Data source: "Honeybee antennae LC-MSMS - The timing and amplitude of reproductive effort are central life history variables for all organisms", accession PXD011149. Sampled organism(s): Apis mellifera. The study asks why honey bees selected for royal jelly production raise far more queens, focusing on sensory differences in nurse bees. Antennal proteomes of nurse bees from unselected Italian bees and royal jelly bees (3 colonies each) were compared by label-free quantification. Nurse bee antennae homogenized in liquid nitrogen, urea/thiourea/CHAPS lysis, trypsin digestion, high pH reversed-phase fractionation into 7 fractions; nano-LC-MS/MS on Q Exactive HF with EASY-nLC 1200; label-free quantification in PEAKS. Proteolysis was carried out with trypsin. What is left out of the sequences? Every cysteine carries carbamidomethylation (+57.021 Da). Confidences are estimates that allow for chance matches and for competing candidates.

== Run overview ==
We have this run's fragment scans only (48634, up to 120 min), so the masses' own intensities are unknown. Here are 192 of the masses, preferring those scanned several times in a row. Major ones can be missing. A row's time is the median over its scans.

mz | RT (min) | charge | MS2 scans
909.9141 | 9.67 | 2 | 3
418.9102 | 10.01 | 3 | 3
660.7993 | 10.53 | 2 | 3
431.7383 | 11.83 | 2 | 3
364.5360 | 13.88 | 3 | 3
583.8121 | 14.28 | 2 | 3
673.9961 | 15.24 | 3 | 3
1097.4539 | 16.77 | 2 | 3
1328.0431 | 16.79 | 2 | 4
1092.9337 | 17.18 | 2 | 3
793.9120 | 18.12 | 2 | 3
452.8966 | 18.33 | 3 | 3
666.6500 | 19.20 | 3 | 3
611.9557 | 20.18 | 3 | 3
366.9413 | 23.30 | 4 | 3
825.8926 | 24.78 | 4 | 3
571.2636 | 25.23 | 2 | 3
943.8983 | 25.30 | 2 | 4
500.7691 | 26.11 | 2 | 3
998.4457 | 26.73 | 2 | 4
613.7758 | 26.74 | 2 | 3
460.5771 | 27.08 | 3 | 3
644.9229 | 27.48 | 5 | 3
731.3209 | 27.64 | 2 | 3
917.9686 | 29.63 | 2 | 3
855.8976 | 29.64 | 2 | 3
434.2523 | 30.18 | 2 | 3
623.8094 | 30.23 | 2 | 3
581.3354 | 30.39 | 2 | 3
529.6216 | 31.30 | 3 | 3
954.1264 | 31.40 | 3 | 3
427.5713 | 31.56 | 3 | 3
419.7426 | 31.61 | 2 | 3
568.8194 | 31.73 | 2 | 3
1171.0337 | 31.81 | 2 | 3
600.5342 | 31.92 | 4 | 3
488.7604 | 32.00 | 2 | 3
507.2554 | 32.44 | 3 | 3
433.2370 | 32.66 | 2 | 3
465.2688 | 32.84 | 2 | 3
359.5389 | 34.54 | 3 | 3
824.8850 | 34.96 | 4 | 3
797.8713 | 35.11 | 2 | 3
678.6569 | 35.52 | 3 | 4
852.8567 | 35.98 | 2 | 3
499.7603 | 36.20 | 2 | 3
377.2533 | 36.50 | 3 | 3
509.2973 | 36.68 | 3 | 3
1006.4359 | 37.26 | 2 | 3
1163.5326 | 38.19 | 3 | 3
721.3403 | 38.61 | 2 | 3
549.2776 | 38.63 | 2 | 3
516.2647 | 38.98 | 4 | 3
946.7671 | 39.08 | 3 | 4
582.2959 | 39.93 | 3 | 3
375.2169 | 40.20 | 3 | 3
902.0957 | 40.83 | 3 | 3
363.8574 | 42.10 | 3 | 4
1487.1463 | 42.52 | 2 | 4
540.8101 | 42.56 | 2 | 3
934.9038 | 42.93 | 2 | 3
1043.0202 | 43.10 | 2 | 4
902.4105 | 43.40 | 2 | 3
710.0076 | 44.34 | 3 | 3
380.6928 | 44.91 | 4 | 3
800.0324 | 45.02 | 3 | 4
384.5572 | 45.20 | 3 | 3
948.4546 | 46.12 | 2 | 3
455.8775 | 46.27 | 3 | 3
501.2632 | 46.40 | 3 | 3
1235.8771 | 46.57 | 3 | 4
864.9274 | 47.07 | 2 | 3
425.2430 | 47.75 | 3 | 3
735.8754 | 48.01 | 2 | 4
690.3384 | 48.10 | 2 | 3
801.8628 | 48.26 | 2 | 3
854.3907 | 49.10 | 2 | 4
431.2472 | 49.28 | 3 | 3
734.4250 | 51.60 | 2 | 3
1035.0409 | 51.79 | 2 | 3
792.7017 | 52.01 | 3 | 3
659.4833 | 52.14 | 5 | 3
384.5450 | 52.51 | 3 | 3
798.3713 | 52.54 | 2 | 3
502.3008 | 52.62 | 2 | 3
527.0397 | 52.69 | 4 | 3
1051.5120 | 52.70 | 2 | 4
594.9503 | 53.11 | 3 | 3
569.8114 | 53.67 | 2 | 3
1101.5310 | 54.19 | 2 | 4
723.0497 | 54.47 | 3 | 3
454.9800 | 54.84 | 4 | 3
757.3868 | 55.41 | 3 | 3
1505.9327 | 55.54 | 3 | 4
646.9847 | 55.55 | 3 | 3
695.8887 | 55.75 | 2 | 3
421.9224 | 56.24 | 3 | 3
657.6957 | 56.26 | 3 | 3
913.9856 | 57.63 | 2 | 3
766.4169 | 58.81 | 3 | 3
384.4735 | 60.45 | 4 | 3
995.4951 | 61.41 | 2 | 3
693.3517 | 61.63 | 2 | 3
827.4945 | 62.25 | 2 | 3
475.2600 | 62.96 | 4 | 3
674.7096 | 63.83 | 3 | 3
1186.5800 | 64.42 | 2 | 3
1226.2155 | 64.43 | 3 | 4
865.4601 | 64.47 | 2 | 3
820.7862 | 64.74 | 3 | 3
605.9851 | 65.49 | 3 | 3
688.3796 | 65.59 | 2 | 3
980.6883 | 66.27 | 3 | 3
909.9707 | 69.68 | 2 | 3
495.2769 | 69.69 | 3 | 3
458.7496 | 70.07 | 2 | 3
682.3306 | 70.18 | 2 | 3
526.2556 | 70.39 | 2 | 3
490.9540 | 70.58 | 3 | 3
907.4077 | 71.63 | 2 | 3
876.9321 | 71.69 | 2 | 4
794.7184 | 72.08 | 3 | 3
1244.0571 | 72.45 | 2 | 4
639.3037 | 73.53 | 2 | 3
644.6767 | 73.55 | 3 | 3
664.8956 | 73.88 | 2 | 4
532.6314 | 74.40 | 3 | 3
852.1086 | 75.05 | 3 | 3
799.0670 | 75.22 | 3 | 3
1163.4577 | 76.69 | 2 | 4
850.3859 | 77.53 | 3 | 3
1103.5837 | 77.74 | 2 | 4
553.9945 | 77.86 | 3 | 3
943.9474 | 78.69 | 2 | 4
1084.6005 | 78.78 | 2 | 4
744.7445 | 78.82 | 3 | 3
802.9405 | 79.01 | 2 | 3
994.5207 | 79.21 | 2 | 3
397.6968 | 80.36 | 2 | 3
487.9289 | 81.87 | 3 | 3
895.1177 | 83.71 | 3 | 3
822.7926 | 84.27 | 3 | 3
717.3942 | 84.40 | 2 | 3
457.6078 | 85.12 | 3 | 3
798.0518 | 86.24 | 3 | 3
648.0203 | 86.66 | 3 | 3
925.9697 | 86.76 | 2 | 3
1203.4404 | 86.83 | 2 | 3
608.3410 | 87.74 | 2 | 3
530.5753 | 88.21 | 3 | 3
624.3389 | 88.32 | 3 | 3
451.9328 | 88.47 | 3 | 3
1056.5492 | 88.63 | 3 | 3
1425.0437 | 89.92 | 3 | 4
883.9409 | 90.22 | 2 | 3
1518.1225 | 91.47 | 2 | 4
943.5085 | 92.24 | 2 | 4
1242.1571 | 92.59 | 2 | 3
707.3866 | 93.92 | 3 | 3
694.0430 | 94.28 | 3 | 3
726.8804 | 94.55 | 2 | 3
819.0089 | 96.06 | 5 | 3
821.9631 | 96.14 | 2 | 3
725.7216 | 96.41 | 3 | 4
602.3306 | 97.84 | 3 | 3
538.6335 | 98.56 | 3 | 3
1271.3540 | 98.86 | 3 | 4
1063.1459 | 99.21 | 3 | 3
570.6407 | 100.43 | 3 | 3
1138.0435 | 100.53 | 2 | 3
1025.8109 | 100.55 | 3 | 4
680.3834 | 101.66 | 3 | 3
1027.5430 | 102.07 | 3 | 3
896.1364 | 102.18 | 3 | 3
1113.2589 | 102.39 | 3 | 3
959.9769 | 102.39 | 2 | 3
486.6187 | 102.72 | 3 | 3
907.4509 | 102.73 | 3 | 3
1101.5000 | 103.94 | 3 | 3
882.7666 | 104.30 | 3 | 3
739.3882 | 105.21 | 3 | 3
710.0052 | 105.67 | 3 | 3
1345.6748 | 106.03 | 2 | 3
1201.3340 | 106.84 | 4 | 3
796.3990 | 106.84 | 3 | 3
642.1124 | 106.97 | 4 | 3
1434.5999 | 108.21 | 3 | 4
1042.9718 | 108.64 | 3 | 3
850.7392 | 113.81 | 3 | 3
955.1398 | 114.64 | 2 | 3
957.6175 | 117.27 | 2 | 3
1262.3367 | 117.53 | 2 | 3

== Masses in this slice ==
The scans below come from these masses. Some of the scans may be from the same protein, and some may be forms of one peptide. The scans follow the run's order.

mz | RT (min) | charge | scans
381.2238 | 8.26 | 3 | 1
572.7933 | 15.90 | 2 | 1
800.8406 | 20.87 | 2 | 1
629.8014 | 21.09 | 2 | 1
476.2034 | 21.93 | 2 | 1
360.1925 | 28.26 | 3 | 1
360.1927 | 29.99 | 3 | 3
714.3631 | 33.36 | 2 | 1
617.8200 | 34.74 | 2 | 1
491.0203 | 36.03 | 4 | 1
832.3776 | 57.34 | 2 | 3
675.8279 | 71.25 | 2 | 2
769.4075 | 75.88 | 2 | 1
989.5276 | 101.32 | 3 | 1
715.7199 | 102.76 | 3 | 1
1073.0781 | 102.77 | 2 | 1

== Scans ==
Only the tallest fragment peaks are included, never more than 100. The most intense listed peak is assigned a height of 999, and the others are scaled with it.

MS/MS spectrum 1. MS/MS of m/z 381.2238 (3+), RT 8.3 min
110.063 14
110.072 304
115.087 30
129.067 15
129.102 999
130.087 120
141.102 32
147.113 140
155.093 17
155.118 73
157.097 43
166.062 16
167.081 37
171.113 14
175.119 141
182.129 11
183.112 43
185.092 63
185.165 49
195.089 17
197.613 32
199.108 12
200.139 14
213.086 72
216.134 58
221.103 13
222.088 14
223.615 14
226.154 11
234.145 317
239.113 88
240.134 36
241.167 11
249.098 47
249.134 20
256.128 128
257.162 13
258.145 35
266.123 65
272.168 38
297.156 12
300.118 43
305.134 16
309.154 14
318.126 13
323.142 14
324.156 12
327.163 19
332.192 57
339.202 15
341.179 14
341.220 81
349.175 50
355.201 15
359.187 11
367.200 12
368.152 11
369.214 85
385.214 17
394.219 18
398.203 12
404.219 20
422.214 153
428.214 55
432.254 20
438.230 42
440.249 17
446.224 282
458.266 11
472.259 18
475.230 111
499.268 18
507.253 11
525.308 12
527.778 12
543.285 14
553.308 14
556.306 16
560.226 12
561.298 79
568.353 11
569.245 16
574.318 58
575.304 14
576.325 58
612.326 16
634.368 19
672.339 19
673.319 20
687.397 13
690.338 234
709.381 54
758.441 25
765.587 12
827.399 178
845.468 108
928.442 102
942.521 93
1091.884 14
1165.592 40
Interpretation: KAPSAIKPDSK - 0.99
Source protein: Renin receptor isoform X1 (LOC552228, A0A7M7RCZ8)
Peak labels: 129.10 (y1-H2O), 130.09 (y1-NH3), 147.11 (y1), 182.13 (b2-H2O), 183.11 (b2-NH3), 200.14 (b2), 216.13 (y2-H2O), 223.62 (y4²⁺), 234.15 (y2), 256.13 (internal APS), 300.12 (internal PDS), 327.16 (internal APSA), 341.18 (internal KPD), 349.18 (y3), 367.20 (b4-NH3), 369.21 (internal PSAI), 428.21 (y4-H2O), 438.23 (b5-NH3), 446.22 (y4), 556.31 (y5-H2O), 568.35 (b6), 574.32 (y5), 687.40 (y6), 758.44 (y7), 845.47 (y8), 942.52 (y9)

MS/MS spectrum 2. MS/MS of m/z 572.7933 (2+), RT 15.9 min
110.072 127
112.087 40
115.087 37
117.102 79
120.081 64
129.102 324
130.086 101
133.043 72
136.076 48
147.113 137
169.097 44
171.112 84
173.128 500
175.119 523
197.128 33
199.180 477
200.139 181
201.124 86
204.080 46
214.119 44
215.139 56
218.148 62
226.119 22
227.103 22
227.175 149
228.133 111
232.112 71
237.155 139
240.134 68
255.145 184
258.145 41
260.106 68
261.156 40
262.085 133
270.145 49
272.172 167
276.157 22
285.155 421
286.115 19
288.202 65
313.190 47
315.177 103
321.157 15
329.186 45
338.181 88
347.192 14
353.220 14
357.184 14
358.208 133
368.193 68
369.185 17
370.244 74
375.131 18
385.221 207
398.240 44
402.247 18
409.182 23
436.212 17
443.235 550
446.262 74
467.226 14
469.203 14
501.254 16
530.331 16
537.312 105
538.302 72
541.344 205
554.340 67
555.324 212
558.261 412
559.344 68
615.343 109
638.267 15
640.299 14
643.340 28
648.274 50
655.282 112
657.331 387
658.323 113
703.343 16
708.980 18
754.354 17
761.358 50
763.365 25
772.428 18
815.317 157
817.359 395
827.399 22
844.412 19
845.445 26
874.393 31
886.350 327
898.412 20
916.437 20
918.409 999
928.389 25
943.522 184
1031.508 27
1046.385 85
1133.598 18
Interpretation: LITCVDGNPR - 0.99
Source protein: Cuticular protein analogous to peritrophins 3-D precursor (410065, A0A7M6UWA6)
Peak labels: 112.09 (R-NH3 immonium), 133.04 (C(cam) immonium), 175.12 (y1), 199.18 (a2), 227.18 (b2), 255.15 (y2-NH3), 272.17 (y2), 369.19 (y3-NH3), 375.13 (internal CVD), 409.18 (y7²⁺), 443.24 (y4), 558.26 (y5), 640.30 (y6-NH3), 657.33 (y6), 817.36 (y7), 918.41 (y8)
Further peaks fit a co-eluting peptide: VCACGMEYR, charge 2, m/z 573.23; its peaks: 260.11 (b2), 338.18 (y2), 467.23 (y3), 655.28 (y5), 815.32 (y6), 886.35 (y7), 1046.39 (y8)

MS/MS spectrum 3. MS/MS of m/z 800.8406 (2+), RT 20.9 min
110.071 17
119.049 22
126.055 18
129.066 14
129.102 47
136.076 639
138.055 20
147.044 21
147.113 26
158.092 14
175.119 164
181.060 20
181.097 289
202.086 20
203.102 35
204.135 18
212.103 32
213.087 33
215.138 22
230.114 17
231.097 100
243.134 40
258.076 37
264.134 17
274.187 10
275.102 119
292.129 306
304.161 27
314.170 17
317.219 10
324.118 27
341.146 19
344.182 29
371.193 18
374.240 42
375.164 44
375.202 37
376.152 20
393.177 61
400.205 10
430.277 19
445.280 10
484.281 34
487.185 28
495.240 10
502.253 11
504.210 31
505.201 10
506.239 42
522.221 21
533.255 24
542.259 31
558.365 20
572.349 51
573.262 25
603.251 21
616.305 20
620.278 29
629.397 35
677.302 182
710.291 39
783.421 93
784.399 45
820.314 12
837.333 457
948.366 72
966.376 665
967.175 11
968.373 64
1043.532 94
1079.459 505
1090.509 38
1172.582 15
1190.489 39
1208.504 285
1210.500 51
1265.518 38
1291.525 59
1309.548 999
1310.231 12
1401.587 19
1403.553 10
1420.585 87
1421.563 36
Interpretation: YQTEIECGNMAER - 0.99
Source protein: MICOS complex subunit MIC60 (408548, A0A7M7LQI1)
Peak labels: 136.08 (Y immonium), 158.09 (y1-NH3), 175.12 (y1), 203.10 (internal TE-CO), 212.10 (internal QT-H2O), 213.09 (internal TE-H2O), 215.14 (internal EI-CO), 230.11 (internal QT), 231.10 (internal TE), 243.13 (internal EI), 264.13 (a2), 275.10 (b2-NH3), 292.13 (b2), 304.16 (y2), 344.18 (internal TEI), 375.16 (b3-H2O), 375.20 (y3), 376.15 (b3-NH3), 393.18 (b3), 504.21 (b4-H2O), 506.24 (y4), 522.22 (b4), 603.25 (y5-NH3), 620.28 (y5), 677.30 (y6), 820.31 (y7-NH3), 837.33 (y7), 948.37 (y8-H2O), 966.38 (y8), 1079.46 (y9), 1190.49 (y10-H2O), 1208.50 (y10), 1309.55 (y11), 1420.59 (y12-NH3)

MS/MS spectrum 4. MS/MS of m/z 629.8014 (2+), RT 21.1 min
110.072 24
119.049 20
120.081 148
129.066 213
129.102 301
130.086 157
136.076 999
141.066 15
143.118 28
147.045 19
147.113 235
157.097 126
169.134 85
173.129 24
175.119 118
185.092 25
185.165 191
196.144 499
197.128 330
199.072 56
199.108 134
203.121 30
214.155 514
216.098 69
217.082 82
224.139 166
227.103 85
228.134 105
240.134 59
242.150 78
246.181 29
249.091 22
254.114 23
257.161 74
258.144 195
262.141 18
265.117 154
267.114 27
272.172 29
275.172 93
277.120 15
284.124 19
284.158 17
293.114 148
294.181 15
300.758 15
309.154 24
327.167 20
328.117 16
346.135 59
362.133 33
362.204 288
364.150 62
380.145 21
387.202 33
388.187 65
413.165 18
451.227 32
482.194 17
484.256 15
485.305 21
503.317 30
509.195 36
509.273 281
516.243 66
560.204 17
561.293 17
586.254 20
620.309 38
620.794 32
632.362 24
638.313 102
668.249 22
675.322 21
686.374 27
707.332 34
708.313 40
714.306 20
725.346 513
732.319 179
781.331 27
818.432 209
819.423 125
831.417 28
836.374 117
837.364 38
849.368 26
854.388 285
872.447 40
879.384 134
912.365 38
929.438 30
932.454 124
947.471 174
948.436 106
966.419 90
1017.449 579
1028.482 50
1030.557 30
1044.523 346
Interpretation: QIYESEFSQK - 0.99
Source protein: MICOS complex subunit MIC60 (408548, A0A7M7LQI1)
Peak labels: 120.08 (F immonium), 129.10 (y1-H2O), 130.09 (y1-NH3), 136.08 (Y immonium), 147.11 (y1), 199.07 (internal ES-H2O), 214.16 (a2), 216.10 (internal SQ), 217.08 (internal ES), 224.14 (b2-H2O), 242.15 (b2), 257.16 (y2-H2O), 258.14 (y2-NH3), 265.12 (internal YE-CO), 275.17 (y2), 277.12 (internal EF), 293.11 (internal YE), 362.13 (internal YES-H2O), 362.20 (y3), 364.15 (internal SEF), 380.15 (internal YES), 387.20 (b3-H2O), 388.19 (b3-NH3), 509.27 (y4), 516.24 (b4-H2O), 620.31 (y5-H2O), 620.79 (prec-H2O²⁺), 638.31 (y5), 707.33 (y6-H2O), 708.31 (y6-NH3), 725.35 (y6), 732.32 (b6-H2O), 836.37 (y7-H2O), 837.36 (y7-NH3), 854.39 (y7), 879.38 (b7-H2O), 966.42 (b8-H2O), 1017.45 (y8)

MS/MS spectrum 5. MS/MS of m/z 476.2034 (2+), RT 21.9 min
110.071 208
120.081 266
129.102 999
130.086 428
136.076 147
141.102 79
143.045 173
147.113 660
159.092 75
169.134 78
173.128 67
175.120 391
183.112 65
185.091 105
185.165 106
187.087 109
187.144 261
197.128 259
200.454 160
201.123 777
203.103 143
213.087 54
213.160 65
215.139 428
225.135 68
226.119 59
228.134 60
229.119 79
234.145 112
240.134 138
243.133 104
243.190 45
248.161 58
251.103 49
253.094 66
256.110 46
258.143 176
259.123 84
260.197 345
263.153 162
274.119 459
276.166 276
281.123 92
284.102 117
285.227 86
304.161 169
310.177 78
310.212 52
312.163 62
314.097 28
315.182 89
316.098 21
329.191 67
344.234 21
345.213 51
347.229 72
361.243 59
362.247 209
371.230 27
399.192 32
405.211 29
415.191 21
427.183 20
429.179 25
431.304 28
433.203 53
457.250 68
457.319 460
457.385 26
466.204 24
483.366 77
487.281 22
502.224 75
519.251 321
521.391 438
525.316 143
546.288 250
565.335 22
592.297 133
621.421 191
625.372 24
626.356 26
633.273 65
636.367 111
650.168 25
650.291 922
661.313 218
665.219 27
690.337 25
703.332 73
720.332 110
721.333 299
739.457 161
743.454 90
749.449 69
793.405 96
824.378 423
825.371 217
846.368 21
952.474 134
Interpretation: DWMNETR - 0.98
Source protein: MICOS complex subunit MIC60 (408548, A0A7M7LQI1)
Peak labels: 159.09 (W immonium), 175.12 (y1), 274.12 (a2), 276.17 (y2), 284.10 (b2-H2O), 405.21 (y3), 502.22 (y4-NH3), 519.25 (y4), 633.27 (y5-NH3), 650.29 (y5)
Further peaks fit a co-eluting peptide: LETEKYDLEER, charge 3, m/z 475.57; its peaks: 243.13 (b2), 304.16 (y2), 433.20 (y3), 546.29 (y4), 661.31 (y5), 824.38 (y6), 952.47 (y7)

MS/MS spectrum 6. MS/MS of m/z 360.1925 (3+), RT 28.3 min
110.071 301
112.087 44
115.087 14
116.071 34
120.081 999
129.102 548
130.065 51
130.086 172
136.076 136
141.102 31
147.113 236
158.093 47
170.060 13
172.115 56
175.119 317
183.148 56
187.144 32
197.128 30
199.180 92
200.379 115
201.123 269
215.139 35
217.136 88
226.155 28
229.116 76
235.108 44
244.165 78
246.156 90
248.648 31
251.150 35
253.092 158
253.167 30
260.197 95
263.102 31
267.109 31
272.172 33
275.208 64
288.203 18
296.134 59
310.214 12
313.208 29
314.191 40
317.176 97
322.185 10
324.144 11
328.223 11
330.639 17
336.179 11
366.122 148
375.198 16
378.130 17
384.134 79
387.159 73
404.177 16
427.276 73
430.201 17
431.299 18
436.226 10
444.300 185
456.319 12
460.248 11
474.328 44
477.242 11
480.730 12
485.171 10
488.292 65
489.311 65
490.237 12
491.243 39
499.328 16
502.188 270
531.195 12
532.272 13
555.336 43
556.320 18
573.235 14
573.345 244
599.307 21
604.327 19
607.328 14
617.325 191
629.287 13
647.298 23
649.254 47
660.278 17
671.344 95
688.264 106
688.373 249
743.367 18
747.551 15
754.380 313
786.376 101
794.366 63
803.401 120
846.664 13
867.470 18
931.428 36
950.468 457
Interpretation: KFDDELRR - 0.99
Source protein: MICOS complex subunit MIC60 (408548, A0A7M7LQI1)
Peak labels: 112.09 (R-NH3 immonium), 120.08 (F immonium), 158.09 (y1-NH3), 175.12 (y1), 313.21 (y2-H2O), 314.19 (y2-NH3), 336.18 (y5-NH3²⁺), 378.13 (internal FDD), 427.28 (y3-NH3), 444.30 (y3), 555.34 (y4-H2O), 556.32 (y4-NH3), 573.35 (y4), 671.34 (y5-NH3), 688.37 (y5), 786.38 (y6-NH3), 803.40 (y6), 950.47 (y7)

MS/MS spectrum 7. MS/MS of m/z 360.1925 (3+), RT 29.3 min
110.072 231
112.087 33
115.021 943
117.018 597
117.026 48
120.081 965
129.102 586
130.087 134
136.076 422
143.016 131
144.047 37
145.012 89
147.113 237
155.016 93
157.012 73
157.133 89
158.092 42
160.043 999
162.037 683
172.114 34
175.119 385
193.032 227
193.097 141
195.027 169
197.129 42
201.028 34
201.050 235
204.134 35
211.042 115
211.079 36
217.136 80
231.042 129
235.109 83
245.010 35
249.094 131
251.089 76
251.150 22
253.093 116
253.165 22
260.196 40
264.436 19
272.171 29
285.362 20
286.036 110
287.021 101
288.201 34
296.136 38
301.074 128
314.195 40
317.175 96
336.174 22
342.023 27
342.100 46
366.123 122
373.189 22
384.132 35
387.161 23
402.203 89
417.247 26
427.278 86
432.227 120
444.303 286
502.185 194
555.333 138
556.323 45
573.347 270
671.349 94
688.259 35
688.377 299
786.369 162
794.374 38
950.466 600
The same precursor as scan 6. Shared peaks include scan 6's y1, y3, y4, y5 and y7.
Interpretation: KFDDELRR - 0.99
Source protein: MICOS complex subunit MIC60 (408548, A0A7M7LQI1)
Peak labels: 112.09 (R-NH3 immonium), 120.08 (F immonium), 158.09 (y1-NH3), 175.12 (y1), 314.20 (y2-NH3), 336.17 (y5-NH3²⁺), 373.19 (b3-H2O), 402.20 (y6²⁺), 427.28 (y3-NH3), 444.30 (y3), 555.33 (y4-H2O), 556.32 (y4-NH3), 573.35 (y4), 671.35 (y5-NH3), 688.38 (y5), 786.37 (y6-NH3), 950.47 (y7)

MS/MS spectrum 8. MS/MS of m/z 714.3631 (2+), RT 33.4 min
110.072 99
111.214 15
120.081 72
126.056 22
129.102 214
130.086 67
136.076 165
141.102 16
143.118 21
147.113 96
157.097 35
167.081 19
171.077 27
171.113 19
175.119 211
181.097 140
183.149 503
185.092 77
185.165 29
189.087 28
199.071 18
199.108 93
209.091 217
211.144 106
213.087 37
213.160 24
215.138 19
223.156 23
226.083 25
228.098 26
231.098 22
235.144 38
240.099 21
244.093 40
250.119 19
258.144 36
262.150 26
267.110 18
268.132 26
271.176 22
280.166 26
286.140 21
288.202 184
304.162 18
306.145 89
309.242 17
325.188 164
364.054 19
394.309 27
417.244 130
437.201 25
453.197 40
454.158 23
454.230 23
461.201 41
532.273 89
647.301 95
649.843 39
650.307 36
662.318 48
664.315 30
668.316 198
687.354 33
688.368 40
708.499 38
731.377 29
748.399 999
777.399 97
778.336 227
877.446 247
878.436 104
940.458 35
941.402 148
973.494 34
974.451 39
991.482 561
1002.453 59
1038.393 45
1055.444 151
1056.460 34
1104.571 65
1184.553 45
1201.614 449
Interpretation: EPPINEPYAEIR - 0.99
Source protein: MICOS complex subunit MIC60 (408548, A0A7M7LQI1)
Peak labels: 136.08 (Y immonium), 175.12 (y1), 183.15 (internal PI-CO), 199.11 (a2), 209.09 (b2-H2O), 211.14 (internal PI), 226.08 (internal NE-H2O), 244.09 (internal NE), 271.18 (y2-NH3), 288.20 (y2), 306.15 (b3-H2O), 325.19 (internal PIN), 417.24 (y3), 454.23 (internal PINE), 461.20 (internal EPYA), 649.84 (y11²⁺), 662.32 (b6-H2O), 731.38 (y6-NH3), 748.40 (y6), 877.45 (y7), 940.46 (b8), 974.45 (y8-NH3), 991.48 (y8), 1104.57 (y9), 1201.61 (y10)
Further peaks fit a co-eluting peptide: GSTENYMDDIER, charge 2, m/z 715.30; its peaks: 304.16 (y2), 532.27 (y4), 647.30 (y5), 778.34 (y6), 941.40 (y7), 1055.44 (y8)

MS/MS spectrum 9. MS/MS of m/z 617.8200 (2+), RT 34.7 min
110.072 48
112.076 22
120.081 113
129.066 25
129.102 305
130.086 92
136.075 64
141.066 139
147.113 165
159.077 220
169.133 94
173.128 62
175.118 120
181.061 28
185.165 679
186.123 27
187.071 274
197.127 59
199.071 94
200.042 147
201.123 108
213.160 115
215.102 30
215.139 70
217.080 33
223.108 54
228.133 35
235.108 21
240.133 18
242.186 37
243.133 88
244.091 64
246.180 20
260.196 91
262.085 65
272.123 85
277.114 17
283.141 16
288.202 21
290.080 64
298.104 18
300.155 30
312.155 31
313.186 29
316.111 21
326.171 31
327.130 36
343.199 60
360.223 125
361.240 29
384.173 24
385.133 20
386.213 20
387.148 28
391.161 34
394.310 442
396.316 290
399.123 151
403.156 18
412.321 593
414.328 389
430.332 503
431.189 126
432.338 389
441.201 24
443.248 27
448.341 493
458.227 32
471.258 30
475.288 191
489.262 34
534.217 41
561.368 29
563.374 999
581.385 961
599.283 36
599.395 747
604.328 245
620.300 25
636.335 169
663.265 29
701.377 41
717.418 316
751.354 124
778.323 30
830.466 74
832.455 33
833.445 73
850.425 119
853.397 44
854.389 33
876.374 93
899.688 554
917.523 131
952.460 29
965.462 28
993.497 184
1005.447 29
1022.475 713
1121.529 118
Interpretation: IVGDVDFENVK - 0.99
Source protein: methenyltetrahydrofolate cyclohydrolase (551667, A0A7M7GW90)
Peak labels: 120.08 (F immonium), 129.10 (y1-H2O), 130.09 (y1-NH3), 147.11 (y1), 185.17 (a2), 213.16 (b2), 242.19 (a3), 246.18 (y2), 343.20 (y3-NH3), 360.22 (y3), 471.26 (y4-H2O), 489.26 (y4), 636.34 (y5), 751.35 (y6), 850.43 (y7), 965.46 (y8), 1005.45 (y9-NH3), 1022.48 (y9), 1121.53 (y10)

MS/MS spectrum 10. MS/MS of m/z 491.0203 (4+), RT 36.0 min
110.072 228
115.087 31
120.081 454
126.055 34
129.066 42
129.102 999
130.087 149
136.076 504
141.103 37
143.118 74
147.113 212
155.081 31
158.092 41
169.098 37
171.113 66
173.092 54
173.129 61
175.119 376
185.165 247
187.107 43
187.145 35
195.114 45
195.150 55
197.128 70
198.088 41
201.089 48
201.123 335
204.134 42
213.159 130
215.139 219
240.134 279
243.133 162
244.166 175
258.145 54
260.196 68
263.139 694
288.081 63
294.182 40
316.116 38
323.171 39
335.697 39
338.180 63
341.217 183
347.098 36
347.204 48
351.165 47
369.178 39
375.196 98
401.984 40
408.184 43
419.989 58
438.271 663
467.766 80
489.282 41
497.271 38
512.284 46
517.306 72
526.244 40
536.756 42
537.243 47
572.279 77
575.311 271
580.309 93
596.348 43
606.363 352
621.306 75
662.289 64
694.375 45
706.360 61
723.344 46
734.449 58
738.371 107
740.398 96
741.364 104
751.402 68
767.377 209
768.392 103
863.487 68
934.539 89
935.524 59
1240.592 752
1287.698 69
Interpretation: EKGEEIEIVAEKPAPPPK - 0.99
Source protein: MICOS complex subunit MIC60 (408548, A0A7M7LQI1)
Peak labels: 129.10 (y1-H2O), 130.09 (y1-NH3), 147.11 (y1), 171.11 (y3²⁺), 240.13 (b2-H2O), 244.17 (y2), 258.15 (b2), 316.12 (internal GEE), 341.22 (y3), 438.27 (y4), 467.77 (y9²⁺), 517.31 (y10²⁺), 606.36 (y6), 734.45 (y7), 863.49 (y8), 934.54 (y9)

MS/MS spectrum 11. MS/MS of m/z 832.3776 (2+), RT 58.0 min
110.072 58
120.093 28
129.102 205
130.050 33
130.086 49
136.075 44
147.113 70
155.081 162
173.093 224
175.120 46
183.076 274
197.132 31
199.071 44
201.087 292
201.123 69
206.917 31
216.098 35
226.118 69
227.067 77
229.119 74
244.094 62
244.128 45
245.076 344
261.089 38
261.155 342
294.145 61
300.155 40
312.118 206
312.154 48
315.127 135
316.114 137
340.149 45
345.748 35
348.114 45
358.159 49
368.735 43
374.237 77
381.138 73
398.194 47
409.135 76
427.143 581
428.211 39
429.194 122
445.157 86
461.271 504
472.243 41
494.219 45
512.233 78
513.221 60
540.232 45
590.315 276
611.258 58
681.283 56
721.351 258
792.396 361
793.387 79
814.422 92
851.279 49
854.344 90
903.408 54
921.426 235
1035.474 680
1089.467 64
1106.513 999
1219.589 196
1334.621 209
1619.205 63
Interpretation: EAEDLANEAMESLNK - 0.99
Source protein: MICOS complex subunit MIC60 (408548, A0A7M7LQI1)
Peak labels: 129.10 (y1-H2O), 130.09 (y1-NH3), 147.11 (y1), 173.09 (a2), 183.08 (b2-H2O), 201.09 (b2), 201.12 (internal SL), 216.10 (internal NE-CO), 227.07 (internal ED-H2O), 229.12 (internal DL), 244.09 (internal NE), 244.13 (y2-NH3), 245.08 (internal ED), 261.09 (internal ME), 261.16 (y2), 300.16 (internal DLA), 312.12 (b3-H2O), 315.13 (internal ANE), 316.11 (internal AED), 340.15 (internal EDL-H2O), 358.16 (internal EDL), 374.24 (y3), 427.14 (b4-H2O), 428.21 (internal LANE), 429.19 (internal AEDL), 445.16 (b4), 461.27 (y4), 540.23 (b5-H2O), 590.32 (y5), 611.26 (b6-H2O), 721.35 (y6), 792.40 (y7), 854.34 (b8-H2O), 921.43 (y8), 1035.47 (y9), 1106.51 (y10), 1219.59 (y11), 1334.62 (y12)

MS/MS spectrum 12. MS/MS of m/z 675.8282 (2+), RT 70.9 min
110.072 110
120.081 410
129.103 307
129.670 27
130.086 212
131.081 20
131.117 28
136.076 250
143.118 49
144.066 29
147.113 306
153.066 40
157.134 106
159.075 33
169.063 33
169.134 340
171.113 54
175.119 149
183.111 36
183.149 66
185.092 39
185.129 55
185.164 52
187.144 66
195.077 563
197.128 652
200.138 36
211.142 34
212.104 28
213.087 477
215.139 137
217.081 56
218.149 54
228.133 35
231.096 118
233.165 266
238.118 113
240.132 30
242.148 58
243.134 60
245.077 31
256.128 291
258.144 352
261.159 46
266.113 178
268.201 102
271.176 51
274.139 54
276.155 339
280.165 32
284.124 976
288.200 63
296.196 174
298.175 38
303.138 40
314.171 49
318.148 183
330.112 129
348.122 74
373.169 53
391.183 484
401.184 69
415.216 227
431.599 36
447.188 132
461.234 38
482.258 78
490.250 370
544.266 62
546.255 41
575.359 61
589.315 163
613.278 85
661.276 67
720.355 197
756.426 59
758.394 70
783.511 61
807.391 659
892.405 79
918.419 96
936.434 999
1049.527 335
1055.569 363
Interpretation: [Acetyl]-TSAIESMVVDEK - 0.99
Source protein: Histone deacetylase complex subunit SAP18 (LOC100576967, A0A7M7H7J7)
Peak labels: 129.10 (y1-H2O), 130.09 (y1-NH3), 131.08 (internal SA-CO), 144.07 (b1), 147.11 (y1), 157.13 (internal AI-CO), 159.08 (internal SA), 185.13 (internal AI), 213.09 (b2-H2O), 215.14 (internal IE-CO), 217.08 (internal ES), 231.10 (b2), 243.13 (internal IE), 245.08 (internal DE), 258.14 (y2-H2O), 274.14 (a3), 276.16 (y2), 284.12 (b3-H2O), 314.17 (internal AIE), 318.15 (internal SMV), 330.11 (internal ESM-H2O), 348.12 (internal ESM), 373.17 (y3-H2O), 391.18 (y3), 415.22 (b4), 447.19 (internal ESMV), 490.25 (y4), 544.27 (b5), 589.32 (y5), 613.28 (b6-H2O), 720.36 (y6), 807.39 (y7), 918.42 (y8-H2O), 936.43 (y8), 1049.53 (y9)

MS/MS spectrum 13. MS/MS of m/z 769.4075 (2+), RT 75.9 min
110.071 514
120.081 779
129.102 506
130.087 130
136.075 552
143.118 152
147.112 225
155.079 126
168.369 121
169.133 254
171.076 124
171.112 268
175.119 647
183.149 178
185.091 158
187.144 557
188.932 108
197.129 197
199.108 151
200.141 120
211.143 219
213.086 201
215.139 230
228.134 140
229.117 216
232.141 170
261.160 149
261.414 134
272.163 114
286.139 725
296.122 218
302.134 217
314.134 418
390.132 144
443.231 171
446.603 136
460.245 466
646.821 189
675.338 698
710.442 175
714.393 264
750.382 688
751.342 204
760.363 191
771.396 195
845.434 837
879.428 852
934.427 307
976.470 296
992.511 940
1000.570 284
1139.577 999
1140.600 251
Interpretation: LDGLFLEYNQLGR - 0.99
Source protein: Insulin-like growth factor-binding protein complex acid labile subunit (LOC100577163, A0A7M7M5Q4)
Peak labels: 120.08 (F immonium), 136.08 (Y immonium), 175.12 (y1), 229.12 (b2), 232.14 (y2), 286.14 (b3), 750.38 (y6), 879.43 (y7), 992.51 (y8), 1139.58 (y9)

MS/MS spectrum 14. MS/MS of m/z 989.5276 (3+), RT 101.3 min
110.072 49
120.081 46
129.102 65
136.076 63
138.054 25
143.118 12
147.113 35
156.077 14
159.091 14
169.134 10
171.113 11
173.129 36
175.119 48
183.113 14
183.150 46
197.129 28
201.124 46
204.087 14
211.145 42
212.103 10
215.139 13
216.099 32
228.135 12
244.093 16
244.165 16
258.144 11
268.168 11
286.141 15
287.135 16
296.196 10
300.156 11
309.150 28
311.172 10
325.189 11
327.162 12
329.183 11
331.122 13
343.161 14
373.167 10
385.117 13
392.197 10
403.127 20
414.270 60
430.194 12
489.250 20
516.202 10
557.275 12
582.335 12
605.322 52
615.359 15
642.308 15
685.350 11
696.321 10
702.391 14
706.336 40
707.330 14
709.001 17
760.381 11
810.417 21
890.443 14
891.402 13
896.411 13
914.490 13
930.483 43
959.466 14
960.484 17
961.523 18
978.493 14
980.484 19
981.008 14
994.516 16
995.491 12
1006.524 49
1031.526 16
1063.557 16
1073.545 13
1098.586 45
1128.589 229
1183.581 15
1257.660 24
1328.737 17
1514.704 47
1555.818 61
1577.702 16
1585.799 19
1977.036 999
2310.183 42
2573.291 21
Interpretation: ISLGDGLDALGQSALGELKPTPIDETSLR - 0.90
Source protein: Renin receptor isoform X1 (LOC552228, A0A7M7RCZ8)
Peak labels: 173.13 (a2), 175.12 (y1), 183.11 (b2-H2O), 201.12 (b2), 258.14 (internal SLG), 287.14 (internal QSA), 296.20 (b3-H2O), 300.16 (internal LDA), 343.16 (internal LGDG), 373.17 (internal SLGD), 605.32 (y5), 930.48 (y8), 994.52 (b11-H2O), 1006.52 (y19²⁺), 1031.53 (y9), 1098.59 (y21²⁺), 1128.59 (y10), 1555.82 (y14)
Further peaks fit a co-eluting peptide: VSNEQFLNTAATLSFCEMIHNAQVNK, charge 3, m/z 989.47; its peaks: 147.11 (y1), 430.19 (b4), 810.42 (y7), 1183.58 (y10), 1577.70 (y13)

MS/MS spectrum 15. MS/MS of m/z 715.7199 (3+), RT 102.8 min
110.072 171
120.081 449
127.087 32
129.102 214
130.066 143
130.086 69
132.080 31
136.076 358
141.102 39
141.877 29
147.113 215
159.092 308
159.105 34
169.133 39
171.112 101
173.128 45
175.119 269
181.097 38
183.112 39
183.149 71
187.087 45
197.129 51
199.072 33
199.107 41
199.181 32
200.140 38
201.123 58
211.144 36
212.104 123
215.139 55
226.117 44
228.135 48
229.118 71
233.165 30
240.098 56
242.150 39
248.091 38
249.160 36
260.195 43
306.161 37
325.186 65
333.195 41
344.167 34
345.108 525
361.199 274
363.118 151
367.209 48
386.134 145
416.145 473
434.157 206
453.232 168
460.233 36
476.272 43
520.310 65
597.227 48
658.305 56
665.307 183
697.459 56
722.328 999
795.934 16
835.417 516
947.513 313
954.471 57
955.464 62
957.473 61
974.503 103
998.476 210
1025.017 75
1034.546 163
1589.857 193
Interpretation: LDLDSNLVQLSPNLFSELK - 0.90
Source protein: Insulin-like growth factor-binding protein complex acid labile subunit (LOC100577163, A0A7M7M5Q4)
Peak labels: 120.08 (F immonium), 129.10 (y1-H2O), 130.09 (y1-NH3), 147.11 (y1), 201.12 (a2), 229.12 (b2), 260.20 (y2), 476.27 (y4), 658.31 (b6), 947.51 (y8), 1034.55 (y9)

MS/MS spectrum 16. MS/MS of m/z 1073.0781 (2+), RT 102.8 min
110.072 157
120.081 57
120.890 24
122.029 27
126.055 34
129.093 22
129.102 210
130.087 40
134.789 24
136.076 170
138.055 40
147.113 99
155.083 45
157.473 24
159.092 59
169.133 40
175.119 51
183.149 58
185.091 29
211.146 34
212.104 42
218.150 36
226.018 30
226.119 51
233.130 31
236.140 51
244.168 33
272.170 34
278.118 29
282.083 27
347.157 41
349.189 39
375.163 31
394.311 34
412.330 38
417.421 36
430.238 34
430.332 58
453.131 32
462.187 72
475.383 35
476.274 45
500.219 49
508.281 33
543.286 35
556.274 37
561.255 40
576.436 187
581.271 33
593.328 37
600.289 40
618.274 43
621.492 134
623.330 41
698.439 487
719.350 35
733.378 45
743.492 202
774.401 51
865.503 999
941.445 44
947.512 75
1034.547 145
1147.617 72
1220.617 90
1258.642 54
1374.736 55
Same neutral mass as scan 15, in a different charge state and at about the same time. Recurring here: that scan's y1, y4, y8 and y9.
Interpretation: LDLDSNLVQLSPNLFSELK - 0.90
Source protein: Insulin-like growth factor-binding protein complex acid labile subunit (LOC100577163, A0A7M7M5Q4)
Peak labels: 120.08 (F immonium), 129.10 (y1-H2O), 130.09 (y1-NH3), 147.11 (y1), 476.27 (y4), 623.33 (y5), 947.51 (y8), 1034.55 (y9), 1147.62 (y10), 1258.64 (y11-NH3), 1374.74 (y12)

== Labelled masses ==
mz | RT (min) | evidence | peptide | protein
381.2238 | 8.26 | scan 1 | KAPSAIKPDSK | Renin receptor isoform X1 (A0A7M7RCZ8)
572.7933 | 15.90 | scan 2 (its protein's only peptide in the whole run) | LITCVDGNPR | Cuticular protein analogous to peritrophins 3-D precursor (A0A7M6UWA6) (rests on one peptide)
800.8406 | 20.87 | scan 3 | YQTEIECGNMAER | MICOS complex subunit MIC60 (A0A7M7LQI1)
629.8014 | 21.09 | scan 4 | QIYESEFSQK | MICOS complex subunit MIC60 (A0A7M7LQI1)
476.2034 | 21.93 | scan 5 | DWMNETR | MICOS complex subunit MIC60 (A0A7M7LQI1)
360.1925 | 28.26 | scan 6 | KFDDELRR | MICOS complex subunit MIC60 (A0A7M7LQI1)
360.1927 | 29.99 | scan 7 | KFDDELRR | MICOS complex subunit MIC60 (A0A7M7LQI1)
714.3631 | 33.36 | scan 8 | EPPINEPYAEIR | MICOS complex subunit MIC60 (A0A7M7LQI1)
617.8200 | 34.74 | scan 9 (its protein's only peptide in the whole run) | IVGDVDFENVK | methenyltetrahydrofolate cyclohydrolase (A0A7M7GW90) (rests on one peptide)
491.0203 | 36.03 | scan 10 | EKGEEIEIVAEKPAPPPK | MICOS complex subunit MIC60 (A0A7M7LQI1)
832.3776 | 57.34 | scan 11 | EAEDLANEAMESLNK | MICOS complex subunit MIC60 (A0A7M7LQI1)
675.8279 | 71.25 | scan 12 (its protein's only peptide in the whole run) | [Acetyl]-TSAIESMVVDEK | Histone deacetylase complex subunit SAP18 (A0A7M7H7J7) (rests on one peptide)
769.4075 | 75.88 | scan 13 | LDGLFLEYNQLGR | Insulin-like growth factor-binding protein complex acid labile subunit (A0A7M7M5Q4)
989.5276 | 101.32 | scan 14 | ISLGDGLDALGQSALGELKPTPIDETSLR | Renin receptor isoform X1 (A0A7M7RCZ8)
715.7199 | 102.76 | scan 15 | LDLDSNLVQLSPNLFSELK | Insulin-like growth factor-binding protein complex acid labile subunit (A0A7M7M5Q4)
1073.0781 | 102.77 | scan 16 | LDLDSNLVQLSPNLFSELK | Insulin-like growth factor-binding protein complex acid labile subunit (A0A7M7M5Q4)

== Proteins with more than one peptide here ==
- Scans 1 and 14: 2 peptides of Renin receptor isoform X1 (LOC552228, A0A7M7RCZ8). These scans cover residues 126-154 and 179-189 of its 395 residues.
- Scans 3, 4, 5, 6, 7, 8, 10 and 11: 7 peptides of MICOS complex subunit MIC60 (408548, A0A7M7LQI1). These scans cover residues 183-194, 198-215, 290-304, 342-354, 449-458, 465-472 and 713-719 of its 854 residues.
- Scans 13, 15 and 16: 2 peptides of Insulin-like growth factor-binding protein complex acid labile subunit (LOC100577163, A0A7M7M5Q4). These scans cover residues 151-169 and 268-280 of its 392 residues.